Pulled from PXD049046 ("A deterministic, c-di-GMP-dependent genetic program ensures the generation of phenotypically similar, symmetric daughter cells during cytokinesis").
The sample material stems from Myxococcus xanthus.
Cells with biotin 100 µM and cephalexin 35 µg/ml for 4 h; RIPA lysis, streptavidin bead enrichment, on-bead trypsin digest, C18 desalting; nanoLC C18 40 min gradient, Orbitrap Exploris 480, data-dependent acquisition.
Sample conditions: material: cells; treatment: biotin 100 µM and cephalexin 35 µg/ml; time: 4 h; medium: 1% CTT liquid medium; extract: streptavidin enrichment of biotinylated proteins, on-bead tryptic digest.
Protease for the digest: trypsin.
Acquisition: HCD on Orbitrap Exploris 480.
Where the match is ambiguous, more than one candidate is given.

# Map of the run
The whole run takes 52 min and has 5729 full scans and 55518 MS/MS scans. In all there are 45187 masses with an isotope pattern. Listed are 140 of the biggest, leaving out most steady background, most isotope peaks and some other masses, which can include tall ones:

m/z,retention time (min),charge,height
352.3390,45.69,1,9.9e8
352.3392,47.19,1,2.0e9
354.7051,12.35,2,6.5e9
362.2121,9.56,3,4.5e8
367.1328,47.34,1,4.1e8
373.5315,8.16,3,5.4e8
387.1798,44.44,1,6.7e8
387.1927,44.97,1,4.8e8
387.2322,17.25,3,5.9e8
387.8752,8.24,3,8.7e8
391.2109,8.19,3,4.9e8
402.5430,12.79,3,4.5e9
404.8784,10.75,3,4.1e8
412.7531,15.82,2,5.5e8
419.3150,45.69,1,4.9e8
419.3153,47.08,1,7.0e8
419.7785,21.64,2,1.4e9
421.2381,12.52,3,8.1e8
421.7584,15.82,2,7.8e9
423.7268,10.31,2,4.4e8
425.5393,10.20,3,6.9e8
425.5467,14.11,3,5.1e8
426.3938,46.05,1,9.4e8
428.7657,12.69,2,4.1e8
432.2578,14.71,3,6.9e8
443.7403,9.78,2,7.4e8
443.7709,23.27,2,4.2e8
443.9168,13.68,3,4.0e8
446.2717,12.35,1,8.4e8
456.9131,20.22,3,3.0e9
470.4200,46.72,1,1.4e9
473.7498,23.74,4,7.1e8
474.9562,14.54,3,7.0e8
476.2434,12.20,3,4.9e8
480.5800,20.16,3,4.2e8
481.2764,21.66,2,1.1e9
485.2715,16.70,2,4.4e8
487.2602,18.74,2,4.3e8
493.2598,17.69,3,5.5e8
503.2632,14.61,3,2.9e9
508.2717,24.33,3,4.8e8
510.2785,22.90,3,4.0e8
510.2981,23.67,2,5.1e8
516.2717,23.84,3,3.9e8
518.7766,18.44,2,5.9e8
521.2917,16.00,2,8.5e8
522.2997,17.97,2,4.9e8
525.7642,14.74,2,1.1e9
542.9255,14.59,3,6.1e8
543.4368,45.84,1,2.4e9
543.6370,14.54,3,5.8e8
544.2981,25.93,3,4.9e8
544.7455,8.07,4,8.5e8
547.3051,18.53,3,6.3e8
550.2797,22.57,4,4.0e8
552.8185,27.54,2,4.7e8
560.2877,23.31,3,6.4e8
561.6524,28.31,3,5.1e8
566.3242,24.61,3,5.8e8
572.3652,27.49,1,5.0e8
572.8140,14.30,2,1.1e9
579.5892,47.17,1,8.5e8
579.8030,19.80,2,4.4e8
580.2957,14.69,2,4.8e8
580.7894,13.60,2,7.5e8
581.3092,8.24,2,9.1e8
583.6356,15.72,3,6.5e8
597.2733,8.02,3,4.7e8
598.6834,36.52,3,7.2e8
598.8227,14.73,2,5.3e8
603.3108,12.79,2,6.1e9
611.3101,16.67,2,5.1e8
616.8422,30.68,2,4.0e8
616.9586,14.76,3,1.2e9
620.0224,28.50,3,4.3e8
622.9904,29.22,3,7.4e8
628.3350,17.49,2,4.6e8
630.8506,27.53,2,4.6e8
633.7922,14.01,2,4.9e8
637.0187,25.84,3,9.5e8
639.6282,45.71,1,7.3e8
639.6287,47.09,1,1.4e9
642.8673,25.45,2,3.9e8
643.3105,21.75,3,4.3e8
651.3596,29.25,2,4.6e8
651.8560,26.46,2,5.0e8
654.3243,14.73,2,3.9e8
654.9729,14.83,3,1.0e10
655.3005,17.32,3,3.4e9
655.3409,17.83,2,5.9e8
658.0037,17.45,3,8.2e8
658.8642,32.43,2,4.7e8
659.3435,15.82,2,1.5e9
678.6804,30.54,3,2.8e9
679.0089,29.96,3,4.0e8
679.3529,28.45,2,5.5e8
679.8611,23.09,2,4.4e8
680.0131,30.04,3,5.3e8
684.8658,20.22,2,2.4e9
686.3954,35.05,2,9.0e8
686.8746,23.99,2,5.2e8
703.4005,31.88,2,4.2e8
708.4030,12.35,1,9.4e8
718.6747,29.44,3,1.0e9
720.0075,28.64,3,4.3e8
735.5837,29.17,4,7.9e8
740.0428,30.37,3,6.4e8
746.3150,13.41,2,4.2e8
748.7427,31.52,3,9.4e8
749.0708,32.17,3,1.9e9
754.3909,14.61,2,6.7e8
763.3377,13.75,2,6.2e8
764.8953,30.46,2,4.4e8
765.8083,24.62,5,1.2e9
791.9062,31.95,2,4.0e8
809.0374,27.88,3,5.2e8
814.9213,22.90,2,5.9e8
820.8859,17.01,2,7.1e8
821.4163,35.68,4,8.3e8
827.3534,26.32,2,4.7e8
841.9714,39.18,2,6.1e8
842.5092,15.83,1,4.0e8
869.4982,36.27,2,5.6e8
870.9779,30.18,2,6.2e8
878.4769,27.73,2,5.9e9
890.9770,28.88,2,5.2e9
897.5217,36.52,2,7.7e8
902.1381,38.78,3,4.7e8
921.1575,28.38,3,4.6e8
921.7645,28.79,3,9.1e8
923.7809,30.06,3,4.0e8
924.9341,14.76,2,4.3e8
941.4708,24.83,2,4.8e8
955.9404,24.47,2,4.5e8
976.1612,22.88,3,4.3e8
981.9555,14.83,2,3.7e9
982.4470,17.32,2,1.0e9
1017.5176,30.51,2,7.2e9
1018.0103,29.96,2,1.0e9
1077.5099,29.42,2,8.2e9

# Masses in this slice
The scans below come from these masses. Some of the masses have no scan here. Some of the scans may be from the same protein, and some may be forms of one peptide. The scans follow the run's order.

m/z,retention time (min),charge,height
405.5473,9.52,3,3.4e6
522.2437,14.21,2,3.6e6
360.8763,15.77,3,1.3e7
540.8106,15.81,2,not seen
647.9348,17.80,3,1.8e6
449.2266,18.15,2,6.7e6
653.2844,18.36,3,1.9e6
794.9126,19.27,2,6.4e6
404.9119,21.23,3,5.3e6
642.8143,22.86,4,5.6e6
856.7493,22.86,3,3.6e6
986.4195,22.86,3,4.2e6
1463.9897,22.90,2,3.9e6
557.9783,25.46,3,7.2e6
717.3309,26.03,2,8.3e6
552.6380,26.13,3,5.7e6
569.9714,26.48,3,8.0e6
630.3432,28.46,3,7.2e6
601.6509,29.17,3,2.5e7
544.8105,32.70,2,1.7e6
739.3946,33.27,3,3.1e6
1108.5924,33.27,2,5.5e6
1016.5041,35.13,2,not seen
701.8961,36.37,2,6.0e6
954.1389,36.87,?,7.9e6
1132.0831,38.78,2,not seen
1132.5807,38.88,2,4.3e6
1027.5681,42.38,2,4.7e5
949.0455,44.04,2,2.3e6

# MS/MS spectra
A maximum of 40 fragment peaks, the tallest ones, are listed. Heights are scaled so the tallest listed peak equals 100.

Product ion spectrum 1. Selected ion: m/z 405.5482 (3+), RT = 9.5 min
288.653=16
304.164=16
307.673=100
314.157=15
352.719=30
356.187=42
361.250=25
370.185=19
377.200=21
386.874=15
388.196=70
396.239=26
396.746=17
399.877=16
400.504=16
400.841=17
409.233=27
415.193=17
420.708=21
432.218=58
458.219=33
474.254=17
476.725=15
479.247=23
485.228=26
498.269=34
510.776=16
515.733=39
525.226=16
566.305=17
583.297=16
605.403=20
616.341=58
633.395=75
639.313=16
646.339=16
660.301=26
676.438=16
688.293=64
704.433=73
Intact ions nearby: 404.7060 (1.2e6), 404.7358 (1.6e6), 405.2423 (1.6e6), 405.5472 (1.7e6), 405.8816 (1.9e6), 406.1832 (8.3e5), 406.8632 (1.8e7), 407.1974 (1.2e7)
Peptide candidates: {"GHRQPYTEVK": 0.90}
Protein: Large ribosomal subunit protein bL21 (rplU, Q1DC97)
Fragment annotation: 510.776 y8++, 479.247 b4+, 288.653 b5++, 370.185 b6++, 420.708 b7++, 485.228 b8++

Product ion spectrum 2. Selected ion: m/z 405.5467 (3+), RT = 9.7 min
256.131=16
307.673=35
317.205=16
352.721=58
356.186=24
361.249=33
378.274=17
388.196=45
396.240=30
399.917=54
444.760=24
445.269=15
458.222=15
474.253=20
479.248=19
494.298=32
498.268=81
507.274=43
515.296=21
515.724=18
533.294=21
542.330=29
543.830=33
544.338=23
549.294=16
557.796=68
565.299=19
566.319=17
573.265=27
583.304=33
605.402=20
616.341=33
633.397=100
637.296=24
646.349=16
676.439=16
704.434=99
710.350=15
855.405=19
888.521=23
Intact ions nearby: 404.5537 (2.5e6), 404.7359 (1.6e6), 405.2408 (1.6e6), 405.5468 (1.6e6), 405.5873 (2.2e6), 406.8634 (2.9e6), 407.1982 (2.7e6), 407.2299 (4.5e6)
Peptide candidates: {"GHRQPYTEVK": 0.60}
Protein: Large ribosomal subunit protein bL21 (rplU, Q1DC97), if the peptide is right
Fragment annotation: 479.248 b4+

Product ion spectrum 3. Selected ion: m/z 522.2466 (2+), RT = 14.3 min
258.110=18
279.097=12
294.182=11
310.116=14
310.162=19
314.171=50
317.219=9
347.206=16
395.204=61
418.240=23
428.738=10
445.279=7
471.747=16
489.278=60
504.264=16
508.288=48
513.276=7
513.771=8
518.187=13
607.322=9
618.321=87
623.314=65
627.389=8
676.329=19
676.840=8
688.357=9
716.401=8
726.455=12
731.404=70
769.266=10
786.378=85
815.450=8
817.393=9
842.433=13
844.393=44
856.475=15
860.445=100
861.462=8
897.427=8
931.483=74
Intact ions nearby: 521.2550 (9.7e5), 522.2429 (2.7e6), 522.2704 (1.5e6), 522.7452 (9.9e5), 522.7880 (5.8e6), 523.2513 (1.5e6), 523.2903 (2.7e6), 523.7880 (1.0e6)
Peptide candidates: {"EQYDIYGR": 0.90}
Protein: Ribonuclease, Rne/Rng family (MXAN_5640, Q1D0P4)
Fragment annotation: 395.204 y3+, 508.288 y4+, 623.314 y5+, 786.378 y6+, 258.110 b2+, 518.187 b4-H2O+
Probable co-eluting peptide: IAELEAATAR [z=2] - 314.171 b3+, 347.206 y3+, 418.240 y4+, 489.278 y5+, 618.321 y6+, 731.404 y7+, 860.445 y8+, 931.483 y9+

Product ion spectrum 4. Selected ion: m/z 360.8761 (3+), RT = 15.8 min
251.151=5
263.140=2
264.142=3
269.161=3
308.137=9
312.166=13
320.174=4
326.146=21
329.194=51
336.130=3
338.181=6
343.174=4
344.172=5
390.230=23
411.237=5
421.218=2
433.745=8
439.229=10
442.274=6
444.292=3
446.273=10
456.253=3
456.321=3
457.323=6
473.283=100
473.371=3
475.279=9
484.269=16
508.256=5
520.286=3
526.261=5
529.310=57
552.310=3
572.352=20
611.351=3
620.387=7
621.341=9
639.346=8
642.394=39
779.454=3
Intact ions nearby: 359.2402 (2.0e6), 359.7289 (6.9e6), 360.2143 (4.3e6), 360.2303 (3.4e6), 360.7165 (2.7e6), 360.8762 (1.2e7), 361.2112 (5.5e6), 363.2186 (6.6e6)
Peptide candidates: {"LTSHISIPGR": 0.99}
Protein: Ribonuclease, Rne/Rng family (MXAN_5640, Q1D0P4)
Fragment annotation: 329.194 y3+, 442.274 y4+, 529.310 y5+, 642.394 y6+, 779.454 y7+, 390.230 y7++, 433.745 y8++, 484.269 y9++, 439.229 b4+, 552.310 b5+, 639.346 b6+, 320.174 b6++, 312.166 y3-NH3+, 421.218 b4-H2O+, 621.341 b6-H2O+, 411.237 a4+, 611.351 a6+, 251.151 internal HI, 308.137 internal TSH-H2O, 326.146 internal TSH, 338.181 internal SHI

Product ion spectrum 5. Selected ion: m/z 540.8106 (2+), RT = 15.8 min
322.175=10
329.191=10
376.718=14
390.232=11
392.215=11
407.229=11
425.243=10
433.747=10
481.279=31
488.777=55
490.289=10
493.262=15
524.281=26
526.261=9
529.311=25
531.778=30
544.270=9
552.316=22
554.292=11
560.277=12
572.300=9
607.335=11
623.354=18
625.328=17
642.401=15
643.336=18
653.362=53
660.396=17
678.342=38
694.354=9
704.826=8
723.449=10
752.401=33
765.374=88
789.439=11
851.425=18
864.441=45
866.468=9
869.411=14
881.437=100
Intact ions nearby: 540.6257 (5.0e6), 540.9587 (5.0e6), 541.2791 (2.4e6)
The same neutral mass as scan 4, in a different charge state and at about the same time. Recurring here: that scan's b5+, y3+, y5+, y6+, y7++ and y8++.
Peptide candidates: {"LTSHISIPGR": 0.90}
Protein: Ribonuclease, Rne/Rng family (MXAN_5640, Q1D0P4)
Fragment annotation: 329.191 y3+, 529.311 y5+, 642.401 y6+, 390.232 y7++, 866.468 y8+, 433.747 y8++, 552.316 b5+, 376.718 b7++, 425.243 b8++
Probable co-eluting peptide: VGASASVAIVSGQTSSAK [z=3] - 392.215 y4+, 493.262 y5+, 678.342 y7+, 765.374 y8+, 864.441 y9+

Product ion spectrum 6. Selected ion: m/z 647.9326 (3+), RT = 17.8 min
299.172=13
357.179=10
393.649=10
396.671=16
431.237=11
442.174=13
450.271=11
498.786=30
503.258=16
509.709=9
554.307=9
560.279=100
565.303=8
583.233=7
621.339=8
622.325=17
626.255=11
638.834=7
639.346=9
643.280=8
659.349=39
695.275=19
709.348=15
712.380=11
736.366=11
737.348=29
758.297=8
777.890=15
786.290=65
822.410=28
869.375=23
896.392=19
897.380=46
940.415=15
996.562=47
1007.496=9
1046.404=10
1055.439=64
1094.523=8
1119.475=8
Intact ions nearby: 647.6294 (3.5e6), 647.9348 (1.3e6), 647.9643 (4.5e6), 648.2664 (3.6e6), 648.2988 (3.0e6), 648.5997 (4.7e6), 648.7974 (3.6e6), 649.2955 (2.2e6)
Peptide candidates: {"MLHEDC[Carbamidomethyl]PYC[Carbamidomethyl]DGNGFVK": 0.90}
Protein: Ribonuclease, Rne/Rng family (MXAN_5640, Q1D0P4)
Fragment annotation: 450.271 y4+, 621.339 y6+, 736.366 y7+, 896.392 y8+, 626.255 b5+, 786.290 b6+, 393.649 b6++, 442.174 b7++, 1046.404 b8+, 758.297 a6+

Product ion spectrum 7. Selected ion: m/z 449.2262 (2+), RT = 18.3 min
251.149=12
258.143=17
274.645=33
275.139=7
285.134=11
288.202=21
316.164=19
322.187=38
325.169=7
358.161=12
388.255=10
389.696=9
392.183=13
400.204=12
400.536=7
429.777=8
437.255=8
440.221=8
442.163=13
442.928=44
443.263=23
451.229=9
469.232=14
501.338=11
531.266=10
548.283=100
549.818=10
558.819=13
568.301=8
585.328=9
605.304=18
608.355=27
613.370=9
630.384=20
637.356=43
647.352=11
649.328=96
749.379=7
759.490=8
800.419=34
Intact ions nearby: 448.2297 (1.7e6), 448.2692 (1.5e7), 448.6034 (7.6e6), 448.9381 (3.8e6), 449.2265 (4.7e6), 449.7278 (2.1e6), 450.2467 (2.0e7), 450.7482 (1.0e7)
Peptide candidates: {"TFTPEFR": 0.99}
Protein: ATP-dependent Clp protease, ATP-binding subunit ClpA (clpA, Q1CZL2)
Fragment annotation: 322.187 y2+, 451.229 y3+, 548.283 y4+, 274.645 y4++, 649.328 y5+, 325.169 y5++, 316.164 y5-H2O++, 389.696 y6-H2O++, 440.221 prec-H2O++
Probable co-eluting peptide: KVEEVKELLQK [z=3] - 388.255 y3+, 501.338 y4+, 585.328 b5+, 630.384 y5+

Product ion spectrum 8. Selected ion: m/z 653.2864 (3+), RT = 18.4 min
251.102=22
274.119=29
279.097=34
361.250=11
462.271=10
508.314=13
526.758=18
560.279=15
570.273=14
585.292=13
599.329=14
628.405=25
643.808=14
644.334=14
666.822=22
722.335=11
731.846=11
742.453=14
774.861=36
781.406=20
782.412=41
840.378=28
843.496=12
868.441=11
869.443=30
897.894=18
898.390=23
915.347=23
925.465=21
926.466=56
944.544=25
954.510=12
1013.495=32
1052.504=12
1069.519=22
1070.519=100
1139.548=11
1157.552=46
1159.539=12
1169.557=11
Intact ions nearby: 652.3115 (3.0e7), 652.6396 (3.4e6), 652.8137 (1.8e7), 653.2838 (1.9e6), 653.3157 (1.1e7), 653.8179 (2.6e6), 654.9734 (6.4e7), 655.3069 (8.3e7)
Peptide candidates: {"YDMSEYSEK[Biotin]HTVSR": 0.85}
Protein: ATP-dependent Clp protease, ATP-binding subunit ClpA (clpA, Q1CZL2)
Fragment annotation: 462.271 y4+, 599.329 y5+, 1169.557 y8+, 585.292 y8++, 666.822 y9++, 774.861 y11++, 840.378 y12++, 897.894 y13++, 279.097 b2+, 722.335 y10-H2O++, 251.102 a2+, 898.390 y13++ iso1

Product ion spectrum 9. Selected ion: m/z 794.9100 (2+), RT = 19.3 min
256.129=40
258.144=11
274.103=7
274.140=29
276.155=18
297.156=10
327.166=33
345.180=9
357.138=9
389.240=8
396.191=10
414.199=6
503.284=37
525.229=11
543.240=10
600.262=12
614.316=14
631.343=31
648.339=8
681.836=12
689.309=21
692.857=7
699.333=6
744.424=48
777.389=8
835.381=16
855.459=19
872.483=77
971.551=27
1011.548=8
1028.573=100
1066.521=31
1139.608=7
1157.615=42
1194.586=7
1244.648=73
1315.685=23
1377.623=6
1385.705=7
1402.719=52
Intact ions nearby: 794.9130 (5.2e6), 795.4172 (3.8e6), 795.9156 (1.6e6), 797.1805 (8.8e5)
Peptide candidates: {"SVSASEGVQLQNLEK": 0.99}
Protein: ATP-dependent Clp protease, ATP-binding subunit ClpA (clpA, Q1CZL2)
Fragment annotation: 276.155 y2+, 389.240 y3+, 503.284 y4+, 631.343 y5+, 744.424 y6+, 872.483 y7+, 971.551 y8+, 1028.573 y9+, 1157.615 y10+, 1244.648 y11+, 1315.685 y12+, 1402.719 y13+, 274.140 b3+, 345.180 b4+, 258.144 y2-H2O+, 614.316 y5-NH3+, 855.459 y7-NH3+, 1011.548 y9-NH3+, 1139.608 y10-H2O+, 692.857 y13-H2O++, 256.129 b3-H2O+, 327.166 b4-H2O+, 414.199 b5-H2O+, 543.240 b6-H2O+, 600.262 b7-H2O+, 699.333 b8-H2O+, 274.103 internal SEG

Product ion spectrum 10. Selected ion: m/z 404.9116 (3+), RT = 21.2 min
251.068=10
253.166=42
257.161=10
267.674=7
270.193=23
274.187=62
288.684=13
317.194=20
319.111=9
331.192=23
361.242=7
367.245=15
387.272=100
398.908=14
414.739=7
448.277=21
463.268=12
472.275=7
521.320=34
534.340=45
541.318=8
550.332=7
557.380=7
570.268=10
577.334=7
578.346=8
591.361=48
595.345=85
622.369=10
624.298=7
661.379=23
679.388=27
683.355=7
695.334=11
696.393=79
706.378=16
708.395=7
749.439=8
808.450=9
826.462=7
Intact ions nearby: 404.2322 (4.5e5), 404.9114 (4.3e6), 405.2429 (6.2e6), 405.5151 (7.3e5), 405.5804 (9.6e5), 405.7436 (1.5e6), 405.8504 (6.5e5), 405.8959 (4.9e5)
Peptide candidates: {"LRPPGTGFIVR": 0.99}
Protein: Ribonuclease, Rne/Rng family (MXAN_5640, Q1D0P4)
Fragment annotation: 274.187 y2+, 387.272 y3+, 534.340 y4+, 267.674 y4++, 591.361 y5+, 472.275 y9++, 270.193 b2+, 367.245 b3+, 521.320 b5+, 622.369 b6+, 679.388 b7+, 826.462 b8+, 257.161 y2-NH3+, 414.739 y8-H2O++, 463.268 y9-H2O++, 541.318 y10-H2O++, 253.166 b2-NH3+, 661.379 b7-H2O+, 331.192 b7-H2O++, 808.450 b8-H2O+, 398.908 prec-H2O+++

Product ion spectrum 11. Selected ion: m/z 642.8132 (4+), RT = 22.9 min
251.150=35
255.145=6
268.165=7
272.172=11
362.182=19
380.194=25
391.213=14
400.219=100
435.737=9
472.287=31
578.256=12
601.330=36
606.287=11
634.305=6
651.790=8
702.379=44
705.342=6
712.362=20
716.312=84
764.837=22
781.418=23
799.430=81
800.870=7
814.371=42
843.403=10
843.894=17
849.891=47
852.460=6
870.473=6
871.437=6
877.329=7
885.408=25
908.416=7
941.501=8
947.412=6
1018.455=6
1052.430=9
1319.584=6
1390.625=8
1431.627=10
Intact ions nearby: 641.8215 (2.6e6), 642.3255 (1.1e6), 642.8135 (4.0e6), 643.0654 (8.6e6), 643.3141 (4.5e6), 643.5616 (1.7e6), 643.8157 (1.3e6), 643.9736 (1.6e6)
Peptide candidates: {"HLEPEPEDAHFEPVAAPTESLPR": 0.99}
Protein: Ribonuclease, Rne/Rng family (MXAN_5640, Q1D0P4)
Fragment annotation: 272.172 y2+, 472.287 y4+, 601.330 y5+, 702.379 y6+, 799.430 y7+, 400.219 y7++, 870.473 y8+, 435.737 y8++, 941.501 y9+, 251.150 b2+, 380.194 b3+, 606.287 b5+, 947.412 b8+, 1018.455 b9+, 578.256 b10++, 651.790 b11++, 1431.627 b12+, 716.312 b12++, 764.837 b13++, 814.371 b14++, 849.891 b15++, 885.408 b16++, 255.145 y2-NH3+, 781.418 y7-H2O+, 391.213 y7-H2O++, 852.460 y8-H2O+, 362.182 b3-H2O+, 268.165 internal PVA

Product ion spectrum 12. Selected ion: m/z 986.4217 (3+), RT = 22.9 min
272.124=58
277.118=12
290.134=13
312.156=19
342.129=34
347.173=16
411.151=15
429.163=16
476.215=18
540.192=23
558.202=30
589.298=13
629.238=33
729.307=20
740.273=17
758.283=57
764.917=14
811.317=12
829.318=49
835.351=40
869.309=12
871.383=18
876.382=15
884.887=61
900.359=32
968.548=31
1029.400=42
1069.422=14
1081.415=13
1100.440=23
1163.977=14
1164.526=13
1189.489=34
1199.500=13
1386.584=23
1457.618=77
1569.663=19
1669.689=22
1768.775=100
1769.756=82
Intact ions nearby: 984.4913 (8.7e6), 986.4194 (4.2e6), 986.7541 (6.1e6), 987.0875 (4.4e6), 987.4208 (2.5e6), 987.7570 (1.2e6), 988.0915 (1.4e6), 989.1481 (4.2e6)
Peptide candidates: {"AQFELTEGEHEDAPDVPDESEAEAAEAA": 0.90}
Protein: Ribonuclease, Rne/Rng family (MXAN_5640, Q1D0P4)
Fragment annotation: 290.134 y3+, 1189.489 y12+, 347.173 b3+, 476.215 b4+, 589.298 b5+, 1386.584 b12+, 1457.618 b13+, 729.307 b13++, 1669.689 b15+, 835.351 b15++, 1768.775 b16+, 884.887 b16++, 272.124 y3-H2O+, 876.382 b16-NH3++, 277.118 internal FE, 312.156 internal PDV, 342.129 internal PDE, 429.163 internal PDES, 558.202 internal PDESE, 629.238 internal PDESEA

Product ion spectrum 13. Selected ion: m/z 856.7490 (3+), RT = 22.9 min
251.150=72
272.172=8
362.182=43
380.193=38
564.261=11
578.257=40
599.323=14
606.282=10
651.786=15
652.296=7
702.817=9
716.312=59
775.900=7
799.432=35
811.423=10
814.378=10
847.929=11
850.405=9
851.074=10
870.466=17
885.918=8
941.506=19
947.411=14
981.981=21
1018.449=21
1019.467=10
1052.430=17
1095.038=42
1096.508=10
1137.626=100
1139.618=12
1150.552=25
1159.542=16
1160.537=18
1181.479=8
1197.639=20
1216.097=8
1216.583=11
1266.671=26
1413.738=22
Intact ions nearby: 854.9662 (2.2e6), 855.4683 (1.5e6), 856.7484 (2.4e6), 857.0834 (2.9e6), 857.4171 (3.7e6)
The same neutral mass as scan 11, at another charge and at about the same time. Shared peaks include that scan's b10++, b11++, b12++, b14++, y2+, y7+, y8+ and y9+.
Peptide candidates: {"HLEPEPEDAHFEPVAAPTESLPR": 0.99}
Protein: Ribonuclease, Rne/Rng family (MXAN_5640, Q1D0P4)
Fragment annotation: 272.172 y2+, 799.432 y7+, 870.466 y8+, 941.506 y9+, 1137.626 y11+, 1266.671 y12+, 1413.738 y13+, 775.900 y14++, 811.423 y15++, 981.981 y18++, 1095.038 y20++, 1159.542 y21++, 1216.097 y22++, 251.150 b2+, 380.193 b3+, 606.282 b5+, 947.411 b8+, 1018.449 b9+, 578.257 b10++, 651.786 b11++, 716.312 b12++, 814.378 b14++, 1150.552 y21-H2O++, 362.182 b3-H2O+, 851.074 prec-NH3+++

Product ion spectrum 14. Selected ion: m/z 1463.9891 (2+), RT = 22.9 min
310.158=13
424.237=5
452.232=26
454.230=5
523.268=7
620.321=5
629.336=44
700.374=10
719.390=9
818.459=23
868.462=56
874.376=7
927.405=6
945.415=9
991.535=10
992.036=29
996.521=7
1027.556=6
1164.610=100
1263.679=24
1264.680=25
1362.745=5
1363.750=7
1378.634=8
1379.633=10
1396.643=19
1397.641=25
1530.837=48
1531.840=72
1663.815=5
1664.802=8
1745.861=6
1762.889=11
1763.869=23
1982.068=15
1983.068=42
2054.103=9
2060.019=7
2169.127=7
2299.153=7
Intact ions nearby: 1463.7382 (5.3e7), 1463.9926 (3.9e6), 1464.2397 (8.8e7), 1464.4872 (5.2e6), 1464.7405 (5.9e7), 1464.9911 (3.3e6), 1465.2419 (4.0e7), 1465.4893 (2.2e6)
Peptide candidates: unassigned

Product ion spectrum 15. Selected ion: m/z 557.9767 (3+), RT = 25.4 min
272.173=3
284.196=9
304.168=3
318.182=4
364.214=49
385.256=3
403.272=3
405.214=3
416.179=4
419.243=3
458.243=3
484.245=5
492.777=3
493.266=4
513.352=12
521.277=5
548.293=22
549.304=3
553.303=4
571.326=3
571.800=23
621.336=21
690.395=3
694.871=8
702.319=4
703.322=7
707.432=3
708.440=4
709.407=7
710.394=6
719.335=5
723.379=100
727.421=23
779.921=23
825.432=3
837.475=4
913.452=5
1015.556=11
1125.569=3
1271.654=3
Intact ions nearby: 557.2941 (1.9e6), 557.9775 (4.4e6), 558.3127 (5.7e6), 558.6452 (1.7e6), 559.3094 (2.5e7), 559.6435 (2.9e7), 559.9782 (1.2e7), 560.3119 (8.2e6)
Peptide candidates: {"ILGFVTAQDPALRDR": 0.99}
Protein: Ribonuclease, Rne/Rng family (MXAN_5640, Q1D0P4)
Fragment annotation: 727.421 y6+, 364.214 y6++, 521.277 y9++, 571.800 y10++, 621.336 y11++, 694.871 y12++, 723.379 y13++, 779.921 y14++, 284.196 b3+, 709.407 y6-H2O+, 710.394 y6-NH3+, 1125.569 y10-NH3+, 304.168 internal GFV, 318.182 internal LGF, 405.214 internal GFVT, 416.179 internal TAQD

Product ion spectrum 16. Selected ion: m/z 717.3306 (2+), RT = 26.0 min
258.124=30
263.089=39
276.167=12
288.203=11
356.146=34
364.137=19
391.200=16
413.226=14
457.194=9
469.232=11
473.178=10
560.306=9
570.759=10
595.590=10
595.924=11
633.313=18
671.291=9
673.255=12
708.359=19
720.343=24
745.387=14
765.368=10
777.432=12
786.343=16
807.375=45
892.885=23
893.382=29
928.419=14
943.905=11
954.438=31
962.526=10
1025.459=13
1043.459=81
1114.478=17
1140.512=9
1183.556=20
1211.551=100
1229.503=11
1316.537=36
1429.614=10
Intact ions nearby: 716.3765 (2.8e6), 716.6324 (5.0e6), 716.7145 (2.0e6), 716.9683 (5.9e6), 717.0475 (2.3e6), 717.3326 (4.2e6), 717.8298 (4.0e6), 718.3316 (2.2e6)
Peptide candidates: {"AWLAEHGYDPAFG": 0.99}
Protein: ATP-dependent Clp protease, ATP-binding subunit ClpA (clpA, Q1CZL2)
Fragment annotation: 391.200 y4+, 258.124 b2+, 765.368 b7+, 1043.459 b9+, 1140.512 b10+, 570.759 b10++, 1211.551 b11+, 1183.556 a11+, 473.178 internal HGYD

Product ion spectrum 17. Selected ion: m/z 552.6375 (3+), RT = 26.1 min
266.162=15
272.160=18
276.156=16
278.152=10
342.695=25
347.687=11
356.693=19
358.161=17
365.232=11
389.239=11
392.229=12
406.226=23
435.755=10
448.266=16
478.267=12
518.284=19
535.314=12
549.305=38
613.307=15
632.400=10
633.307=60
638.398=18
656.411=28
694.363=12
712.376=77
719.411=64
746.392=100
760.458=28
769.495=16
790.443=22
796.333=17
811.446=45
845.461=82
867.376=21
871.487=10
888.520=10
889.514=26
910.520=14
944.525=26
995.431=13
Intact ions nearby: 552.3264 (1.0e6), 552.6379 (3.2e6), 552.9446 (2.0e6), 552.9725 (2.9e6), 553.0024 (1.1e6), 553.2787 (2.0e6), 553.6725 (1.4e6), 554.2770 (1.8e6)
Peptide candidates: {"KHPYSVVVLDEIEK": 0.99}
Protein: ATP-dependent Clp protease, ATP-binding subunit ClpA (clpA, Q1CZL2)
Fragment annotation: 276.156 y2+, 389.239 y3+, 518.284 y4+, 633.307 y5+, 746.392 y6+, 845.461 y7+, 944.525 y8+, 266.162 b2+, 613.307 b5+, 712.376 b6+, 356.693 b6++, 811.446 b7+, 406.226 b7++, 910.520 b8+, 694.363 b6-H2O+, 347.687 b6-H2O++, 358.161 internal LDE
Probable co-eluting peptide: GNMGHLDAAAGITGLMK [z=3] - 278.152 y2+, 549.305 y5+, 719.411 y7+, 790.443 y8+, 867.376 b9+, 995.431 b11+

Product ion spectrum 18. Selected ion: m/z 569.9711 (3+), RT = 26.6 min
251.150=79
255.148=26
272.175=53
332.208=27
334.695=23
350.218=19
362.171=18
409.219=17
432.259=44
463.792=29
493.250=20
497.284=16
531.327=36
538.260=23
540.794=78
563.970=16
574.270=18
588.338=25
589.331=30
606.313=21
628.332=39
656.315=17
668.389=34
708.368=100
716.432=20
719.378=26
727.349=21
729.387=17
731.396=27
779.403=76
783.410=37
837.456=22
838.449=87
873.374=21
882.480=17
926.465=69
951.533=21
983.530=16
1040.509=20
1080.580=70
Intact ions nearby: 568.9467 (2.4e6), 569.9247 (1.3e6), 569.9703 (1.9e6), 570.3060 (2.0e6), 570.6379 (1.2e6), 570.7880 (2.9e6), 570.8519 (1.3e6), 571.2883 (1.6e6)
Peptide candidates: {"HLVFMPTVDHVGISR": 0.99}
Protein: Ribonuclease, Rne/Rng family (MXAN_5640, Q1D0P4)
Fragment annotation: 432.259 y4+, 531.327 y5+, 668.389 y6+, 334.695 y6++, 783.410 y7+, 882.480 y8+, 983.530 y9+, 1080.580 y10+, 540.794 y10++, 606.313 y11++, 729.387 y13++, 251.150 b2+, 350.218 b3+, 497.284 b4+, 628.332 b5+, 1040.509 b9+, 332.208 b3-H2O+, 563.970 prec-H2O+++

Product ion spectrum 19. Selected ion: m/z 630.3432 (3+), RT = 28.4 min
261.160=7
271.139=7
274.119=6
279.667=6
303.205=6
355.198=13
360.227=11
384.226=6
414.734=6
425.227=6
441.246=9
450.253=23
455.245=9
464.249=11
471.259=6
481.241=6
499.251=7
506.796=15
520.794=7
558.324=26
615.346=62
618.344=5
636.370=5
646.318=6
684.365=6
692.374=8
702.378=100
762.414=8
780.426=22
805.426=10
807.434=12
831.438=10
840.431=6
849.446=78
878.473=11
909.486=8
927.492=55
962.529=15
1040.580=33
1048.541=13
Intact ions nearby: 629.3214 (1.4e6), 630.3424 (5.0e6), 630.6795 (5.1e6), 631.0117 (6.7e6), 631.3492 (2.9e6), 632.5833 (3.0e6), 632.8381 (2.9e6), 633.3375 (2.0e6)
Peptide candidates: {"APEKPIGSFLFSGPTGVGK": 0.99}
Protein: ATP-dependent Clp protease, ATP-binding subunit ClpA (clpA, Q1CZL2)
Fragment annotation: 303.205 y3+, 360.227 y4+, 558.324 y6+, 279.667 y6++, 615.346 y7+, 702.378 y8+, 849.446 y9+, 425.227 y9++, 962.529 y10+, 909.486 y18++, 636.370 b6+, 780.426 b8+, 927.492 b9+, 464.249 b9++, 1040.580 b10+, 520.794 b10++, 684.365 y8-H2O+, 831.438 y9-H2O+, 762.414 b8-H2O+, 455.245 b9-H2O++, 261.160 internal FL, 355.198 internal PEK

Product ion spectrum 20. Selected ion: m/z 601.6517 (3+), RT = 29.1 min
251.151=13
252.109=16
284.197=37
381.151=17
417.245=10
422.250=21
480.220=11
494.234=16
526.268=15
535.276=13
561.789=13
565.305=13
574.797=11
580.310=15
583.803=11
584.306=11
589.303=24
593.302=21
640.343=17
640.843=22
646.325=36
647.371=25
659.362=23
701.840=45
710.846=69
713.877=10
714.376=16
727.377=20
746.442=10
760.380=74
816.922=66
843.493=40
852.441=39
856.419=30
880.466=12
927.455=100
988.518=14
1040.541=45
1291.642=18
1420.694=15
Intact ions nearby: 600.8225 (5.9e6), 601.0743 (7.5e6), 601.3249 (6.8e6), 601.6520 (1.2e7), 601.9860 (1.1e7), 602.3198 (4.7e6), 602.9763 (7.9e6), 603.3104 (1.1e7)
Peptide candidates: {"VALVEGGHIAEFYLER": 0.99}
Protein: Ribonuclease, Rne/Rng family (MXAN_5640, Q1D0P4)
Fragment annotation: 417.245 y3+, 580.310 y4+, 727.377 y5+, 856.419 y6+, 927.455 y7+, 1040.541 y8+, 589.303 y9++, 1291.642 y11+, 646.325 y11++, 1420.694 y12+, 710.846 y12++, 760.380 y13++, 816.922 y14++, 852.441 y15++, 284.197 b3+, 701.840 y12-H2O++, 251.151 internal HI, 252.109 internal GGH, 381.151 internal EGGH

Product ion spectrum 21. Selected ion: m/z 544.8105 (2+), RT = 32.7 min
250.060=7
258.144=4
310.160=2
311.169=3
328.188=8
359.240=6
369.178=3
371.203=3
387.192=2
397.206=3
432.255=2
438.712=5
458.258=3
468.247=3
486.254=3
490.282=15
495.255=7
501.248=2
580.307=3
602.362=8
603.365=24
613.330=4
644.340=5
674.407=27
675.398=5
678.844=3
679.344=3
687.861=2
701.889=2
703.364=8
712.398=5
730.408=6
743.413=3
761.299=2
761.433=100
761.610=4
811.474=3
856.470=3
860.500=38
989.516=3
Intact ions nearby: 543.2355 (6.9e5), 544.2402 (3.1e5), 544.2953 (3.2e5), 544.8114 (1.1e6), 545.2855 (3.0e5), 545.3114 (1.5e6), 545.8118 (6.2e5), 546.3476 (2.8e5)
Peptide candidates: {"DLVSAIMLAR": 0.99}
Protein: ATP-dependent Clp protease, ATP-binding subunit ClpA (clpA, Q1CZL2)
Fragment annotation: 359.240 y3+, 490.282 y4+, 603.365 y5+, 674.407 y6+, 761.433 y7+, 860.500 y8+, 328.188 b3+, 486.254 b5+, 743.413 y7-H2O+, 397.206 b4-H2O+, 468.247 b5-H2O+, 458.258 a5+, 258.144 internal VSA

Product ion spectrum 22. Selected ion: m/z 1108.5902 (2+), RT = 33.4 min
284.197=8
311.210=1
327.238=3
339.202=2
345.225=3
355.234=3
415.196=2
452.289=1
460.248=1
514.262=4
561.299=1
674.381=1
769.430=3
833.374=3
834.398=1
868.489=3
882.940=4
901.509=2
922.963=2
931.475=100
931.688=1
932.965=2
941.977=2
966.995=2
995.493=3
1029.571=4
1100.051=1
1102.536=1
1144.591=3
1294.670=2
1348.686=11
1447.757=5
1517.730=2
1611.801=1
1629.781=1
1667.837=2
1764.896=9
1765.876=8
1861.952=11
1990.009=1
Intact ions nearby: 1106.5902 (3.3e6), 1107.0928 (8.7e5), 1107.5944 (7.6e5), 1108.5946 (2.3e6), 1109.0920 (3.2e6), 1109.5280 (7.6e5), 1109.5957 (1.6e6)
Peptide candidates: {"LIGAPPGYVGFDQGGLLTDAVR": 0.99}
Protein: ATP-dependent Clp protease, ATP-binding subunit ClpA (clpA, Q1CZL2)
Fragment annotation: 345.225 y3+, 460.248 y4+, 561.299 y5+, 674.381 y6+, 901.509 y9+, 1029.571 y10+, 1144.591 y11+, 1348.686 y13+, 1447.757 y14+, 1667.837 y16+, 1764.896 y17+, 882.940 y17++, 1861.952 y18+, 931.475 y18++, 966.995 y19++, 1990.009 y20+, 995.493 y20++, 284.197 b3+, 355.234 b4+, 452.289 b5+, 769.430 b8+, 868.489 b9+, 922.963 y18-NH3++, 327.238 a4+, 339.202 internal IGAP, 415.196 internal PPGY, 514.262 internal PPGYV

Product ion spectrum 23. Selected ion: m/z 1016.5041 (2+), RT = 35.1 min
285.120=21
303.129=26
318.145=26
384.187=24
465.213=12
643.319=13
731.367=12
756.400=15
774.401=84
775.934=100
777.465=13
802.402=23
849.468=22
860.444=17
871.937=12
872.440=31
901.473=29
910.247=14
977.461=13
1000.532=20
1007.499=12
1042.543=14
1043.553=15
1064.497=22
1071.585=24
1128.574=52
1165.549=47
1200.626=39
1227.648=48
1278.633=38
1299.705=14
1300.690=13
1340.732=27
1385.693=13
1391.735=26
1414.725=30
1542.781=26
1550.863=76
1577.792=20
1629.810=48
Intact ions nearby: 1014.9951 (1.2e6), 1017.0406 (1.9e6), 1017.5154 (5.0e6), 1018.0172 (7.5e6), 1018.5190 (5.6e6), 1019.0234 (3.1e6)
Peptide candidates: {"SNTVSGADVEAVVAK[Biotin]MAR picked at isotope +1": 0.90}
Protein: ATP-dependent Clp protease, ATP-binding subunit ClpA (clpA, Q1CZL2)
Fragment annotation: 731.367 y4+, 802.402 y5+, 901.473 y6+, 1000.532 y7+, 1071.585 y8+, 1200.626 y9+, 1299.705 y10+, 1414.725 y11+, 1542.781 y13+, 1629.810 y14+, 303.129 b3+, 285.120 b3-H2O+, 384.187 b4-H2O+, 1007.499 prec-NH3++

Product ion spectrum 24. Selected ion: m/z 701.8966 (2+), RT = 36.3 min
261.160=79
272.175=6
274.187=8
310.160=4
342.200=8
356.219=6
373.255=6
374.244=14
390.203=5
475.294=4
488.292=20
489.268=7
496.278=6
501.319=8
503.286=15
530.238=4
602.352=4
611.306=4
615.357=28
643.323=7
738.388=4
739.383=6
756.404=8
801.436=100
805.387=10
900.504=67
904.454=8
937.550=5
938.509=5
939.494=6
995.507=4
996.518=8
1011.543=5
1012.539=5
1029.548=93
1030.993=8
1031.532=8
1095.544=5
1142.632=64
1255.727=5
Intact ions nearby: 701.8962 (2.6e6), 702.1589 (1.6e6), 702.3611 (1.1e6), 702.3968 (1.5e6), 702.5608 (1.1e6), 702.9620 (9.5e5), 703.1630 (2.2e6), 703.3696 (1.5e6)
Peptide candidates: {"FLIEVWNQVVR": 0.99}
Protein: Ribonuclease, Rne/Rng family (MXAN_5640, Q1D0P4)
Fragment annotation: 274.187 y2+, 373.255 y3+, 501.319 y4+, 615.357 y5+, 801.436 y6+, 900.504 y7+, 1029.548 y8+, 1142.632 y9+, 1255.727 y10+, 261.160 b2+, 374.244 b3+, 503.286 b4+, 602.352 b5+, 1011.543 y8-H2O+, 475.294 a4+, 342.200 internal IEV, 356.219 internal LIE, 1012.539 y8-H2O+ iso1

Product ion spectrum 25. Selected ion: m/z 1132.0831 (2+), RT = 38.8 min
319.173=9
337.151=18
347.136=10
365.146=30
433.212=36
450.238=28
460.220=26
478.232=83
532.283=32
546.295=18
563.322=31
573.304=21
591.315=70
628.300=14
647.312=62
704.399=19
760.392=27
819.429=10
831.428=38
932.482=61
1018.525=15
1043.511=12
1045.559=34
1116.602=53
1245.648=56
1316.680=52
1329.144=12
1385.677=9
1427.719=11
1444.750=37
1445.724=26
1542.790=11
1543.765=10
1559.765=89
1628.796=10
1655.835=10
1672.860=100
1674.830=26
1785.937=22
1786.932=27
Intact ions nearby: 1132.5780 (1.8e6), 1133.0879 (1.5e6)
Peptide candidates: {"SGGYLIIDQAEALTAIDVNSGR": 0.99}
Protein: Ribonuclease, Rne/Rng family (MXAN_5640, Q1D0P4)
Fragment annotation: 319.173 y3+, 433.212 y4+, 532.283 y5+, 647.312 y6+, 760.392 y7+, 831.428 y8+, 932.482 y9+, 1045.559 y10+, 1116.602 y11+, 1245.648 y12+, 1316.680 y13+, 1444.750 y14+, 1559.765 y15+, 1672.860 y16+, 1785.937 y17+, 365.146 b4+, 478.232 b5+, 591.315 b6+, 704.399 b7+, 819.429 b8+, 1018.525 b10+, 1427.719 y14-NH3+, 1655.835 y16-NH3+, 347.136 b4-H2O+, 460.220 b5-H2O+, 573.304 b6-H2O+, 337.151 a4+, 450.238 a5+, 563.322 a6+, 1786.932 y17+ iso1

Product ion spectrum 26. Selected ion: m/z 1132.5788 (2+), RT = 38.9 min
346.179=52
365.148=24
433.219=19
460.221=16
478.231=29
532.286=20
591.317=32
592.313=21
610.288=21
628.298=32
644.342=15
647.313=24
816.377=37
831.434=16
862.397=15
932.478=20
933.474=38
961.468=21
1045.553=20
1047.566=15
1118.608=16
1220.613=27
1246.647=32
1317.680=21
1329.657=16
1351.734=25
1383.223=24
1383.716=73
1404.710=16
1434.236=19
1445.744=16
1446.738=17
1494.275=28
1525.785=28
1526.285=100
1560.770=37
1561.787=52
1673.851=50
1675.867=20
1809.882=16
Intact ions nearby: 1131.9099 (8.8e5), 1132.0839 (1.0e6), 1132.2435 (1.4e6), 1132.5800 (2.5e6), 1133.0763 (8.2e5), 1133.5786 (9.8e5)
Peptide candidates: unknown

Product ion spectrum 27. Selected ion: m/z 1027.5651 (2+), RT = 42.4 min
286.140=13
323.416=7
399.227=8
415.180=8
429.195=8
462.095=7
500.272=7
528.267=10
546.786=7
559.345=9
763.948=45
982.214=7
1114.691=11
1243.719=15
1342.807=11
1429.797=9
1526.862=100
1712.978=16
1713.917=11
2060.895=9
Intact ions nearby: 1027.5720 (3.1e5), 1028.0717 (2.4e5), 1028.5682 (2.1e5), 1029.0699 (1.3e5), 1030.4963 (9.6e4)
Peptide candidates: {"IEVGEPSVEDTILILEGLK": 0.90}
Protein: ATP-dependent Clp protease, ATP-binding subunit ClpA (clpA, Q1CZL2)
Fragment annotation: 559.345 y5+, 1114.691 y10+, 1243.719 y11+, 1342.807 y12+, 1429.797 y13+, 1526.862 y14+, 763.948 y14++, 399.227 b4+, 528.267 b5+, 500.272 a5+, 286.140 internal EVG

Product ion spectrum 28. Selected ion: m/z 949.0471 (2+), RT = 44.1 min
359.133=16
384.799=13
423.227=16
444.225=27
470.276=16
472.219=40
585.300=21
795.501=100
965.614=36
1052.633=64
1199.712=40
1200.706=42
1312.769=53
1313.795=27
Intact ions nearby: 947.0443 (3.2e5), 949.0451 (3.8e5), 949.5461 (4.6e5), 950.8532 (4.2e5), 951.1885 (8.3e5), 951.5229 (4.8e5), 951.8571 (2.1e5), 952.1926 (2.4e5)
Peptide candidates: {"LDGWILFSGLPPEVILK": 0.90}
Protein: ATP-dependent Clp protease, ATP-binding subunit ClpA (clpA, Q1CZL2)
Fragment annotation: 795.501 y7+, 965.614 y9+, 1052.633 y10+, 1199.712 y11+, 1312.769 y12+, 472.219 b4+, 585.300 b5+, 444.225 a4+, 359.133 internal DGW, 423.227 internal PPEV, 470.276 internal GWIL, 1200.706 y11+ iso1

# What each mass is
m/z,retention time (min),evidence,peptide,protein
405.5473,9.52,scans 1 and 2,GHRQPYTEVK,rplU
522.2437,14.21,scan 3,EQYDIYGR,"Ribonuclease, Rne/Rng family (Q1D0P4)"
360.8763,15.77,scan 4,LTSHISIPGR,"Ribonuclease, Rne/Rng family (Q1D0P4)"
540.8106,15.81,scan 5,LTSHISIPGR,"Ribonuclease, Rne/Rng family (Q1D0P4)"
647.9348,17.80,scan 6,MLHEDC[Carbamidomethyl]PYC[Carbamidomethyl]DGNGFVK,"Ribonuclease, Rne/Rng family (Q1D0P4)"
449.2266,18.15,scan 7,TFTPEFR,clpA
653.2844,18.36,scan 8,YDMSEYSEK[Biotin]HTVSR,clpA
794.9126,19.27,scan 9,SVSASEGVQLQNLEK,clpA
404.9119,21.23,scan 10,LRPPGTGFIVR,"Ribonuclease, Rne/Rng family (Q1D0P4)"
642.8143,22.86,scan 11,HLEPEPEDAHFEPVAAPTESLPR,"Ribonuclease, Rne/Rng family (Q1D0P4)"
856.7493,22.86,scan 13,HLEPEPEDAHFEPVAAPTESLPR,"Ribonuclease, Rne/Rng family (Q1D0P4)"
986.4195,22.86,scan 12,AQFELTEGEHEDAPDVPDESEAEAAEAA,"Ribonuclease, Rne/Rng family (Q1D0P4)"
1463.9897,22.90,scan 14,no label,-
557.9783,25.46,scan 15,ILGFVTAQDPALRDR,"Ribonuclease, Rne/Rng family (Q1D0P4)"
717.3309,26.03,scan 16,AWLAEHGYDPAFG,clpA
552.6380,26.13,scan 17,KHPYSVVVLDEIEK,clpA
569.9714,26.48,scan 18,HLVFMPTVDHVGISR,"Ribonuclease, Rne/Rng family (Q1D0P4)"
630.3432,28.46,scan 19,APEKPIGSFLFSGPTGVGK,clpA
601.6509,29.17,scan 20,VALVEGGHIAEFYLER,"Ribonuclease, Rne/Rng family (Q1D0P4)"
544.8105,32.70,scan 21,DLVSAIMLAR,clpA
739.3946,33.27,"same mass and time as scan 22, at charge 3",LIGAPPGYVGFDQGGLLTDAVR,clpA
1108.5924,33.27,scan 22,LIGAPPGYVGFDQGGLLTDAVR,clpA
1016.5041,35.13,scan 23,SNTVSGADVEAVVAK[Biotin]MAR picked at isotope +1,clpA
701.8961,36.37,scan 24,FLIEVWNQVVR,"Ribonuclease, Rne/Rng family (Q1D0P4)"
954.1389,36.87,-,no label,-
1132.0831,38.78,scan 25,SGGYLIIDQAEALTAIDVNSGR,"Ribonuclease, Rne/Rng family (Q1D0P4)"
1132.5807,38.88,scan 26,no label,-
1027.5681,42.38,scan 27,IEVGEPSVEDTILILEGLK,clpA
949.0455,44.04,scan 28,LDGWILFSGLPPEVILK,clpA

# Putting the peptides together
- Scans 3, 4, 5, 6, 10, 11, 12, 13, 15, 18, 20, 24 and 25: 11 peptides of Ribonuclease, Rne/Rng family (MXAN_5640, Q1D0P4). These scans cover residues 16-31, 82-109, 117-139, 385-409, 427-437, 454-464, 508-522, 554-575, 666-681 and 748-755 of its 936 residues.
- Scans 7, 8, 9, 16, 17, 19, 21, 22, 23, 27 and 28: 11 peptides of ATP-dependent Clp protease, ATP-binding subunit ClpA (clpA, Q1CZL2). These scans cover residues 354-372, 428-445, 450-464, 479-488, 493-511, 529-578, 648-654, 657-673 and 701-713 of its 765 residues.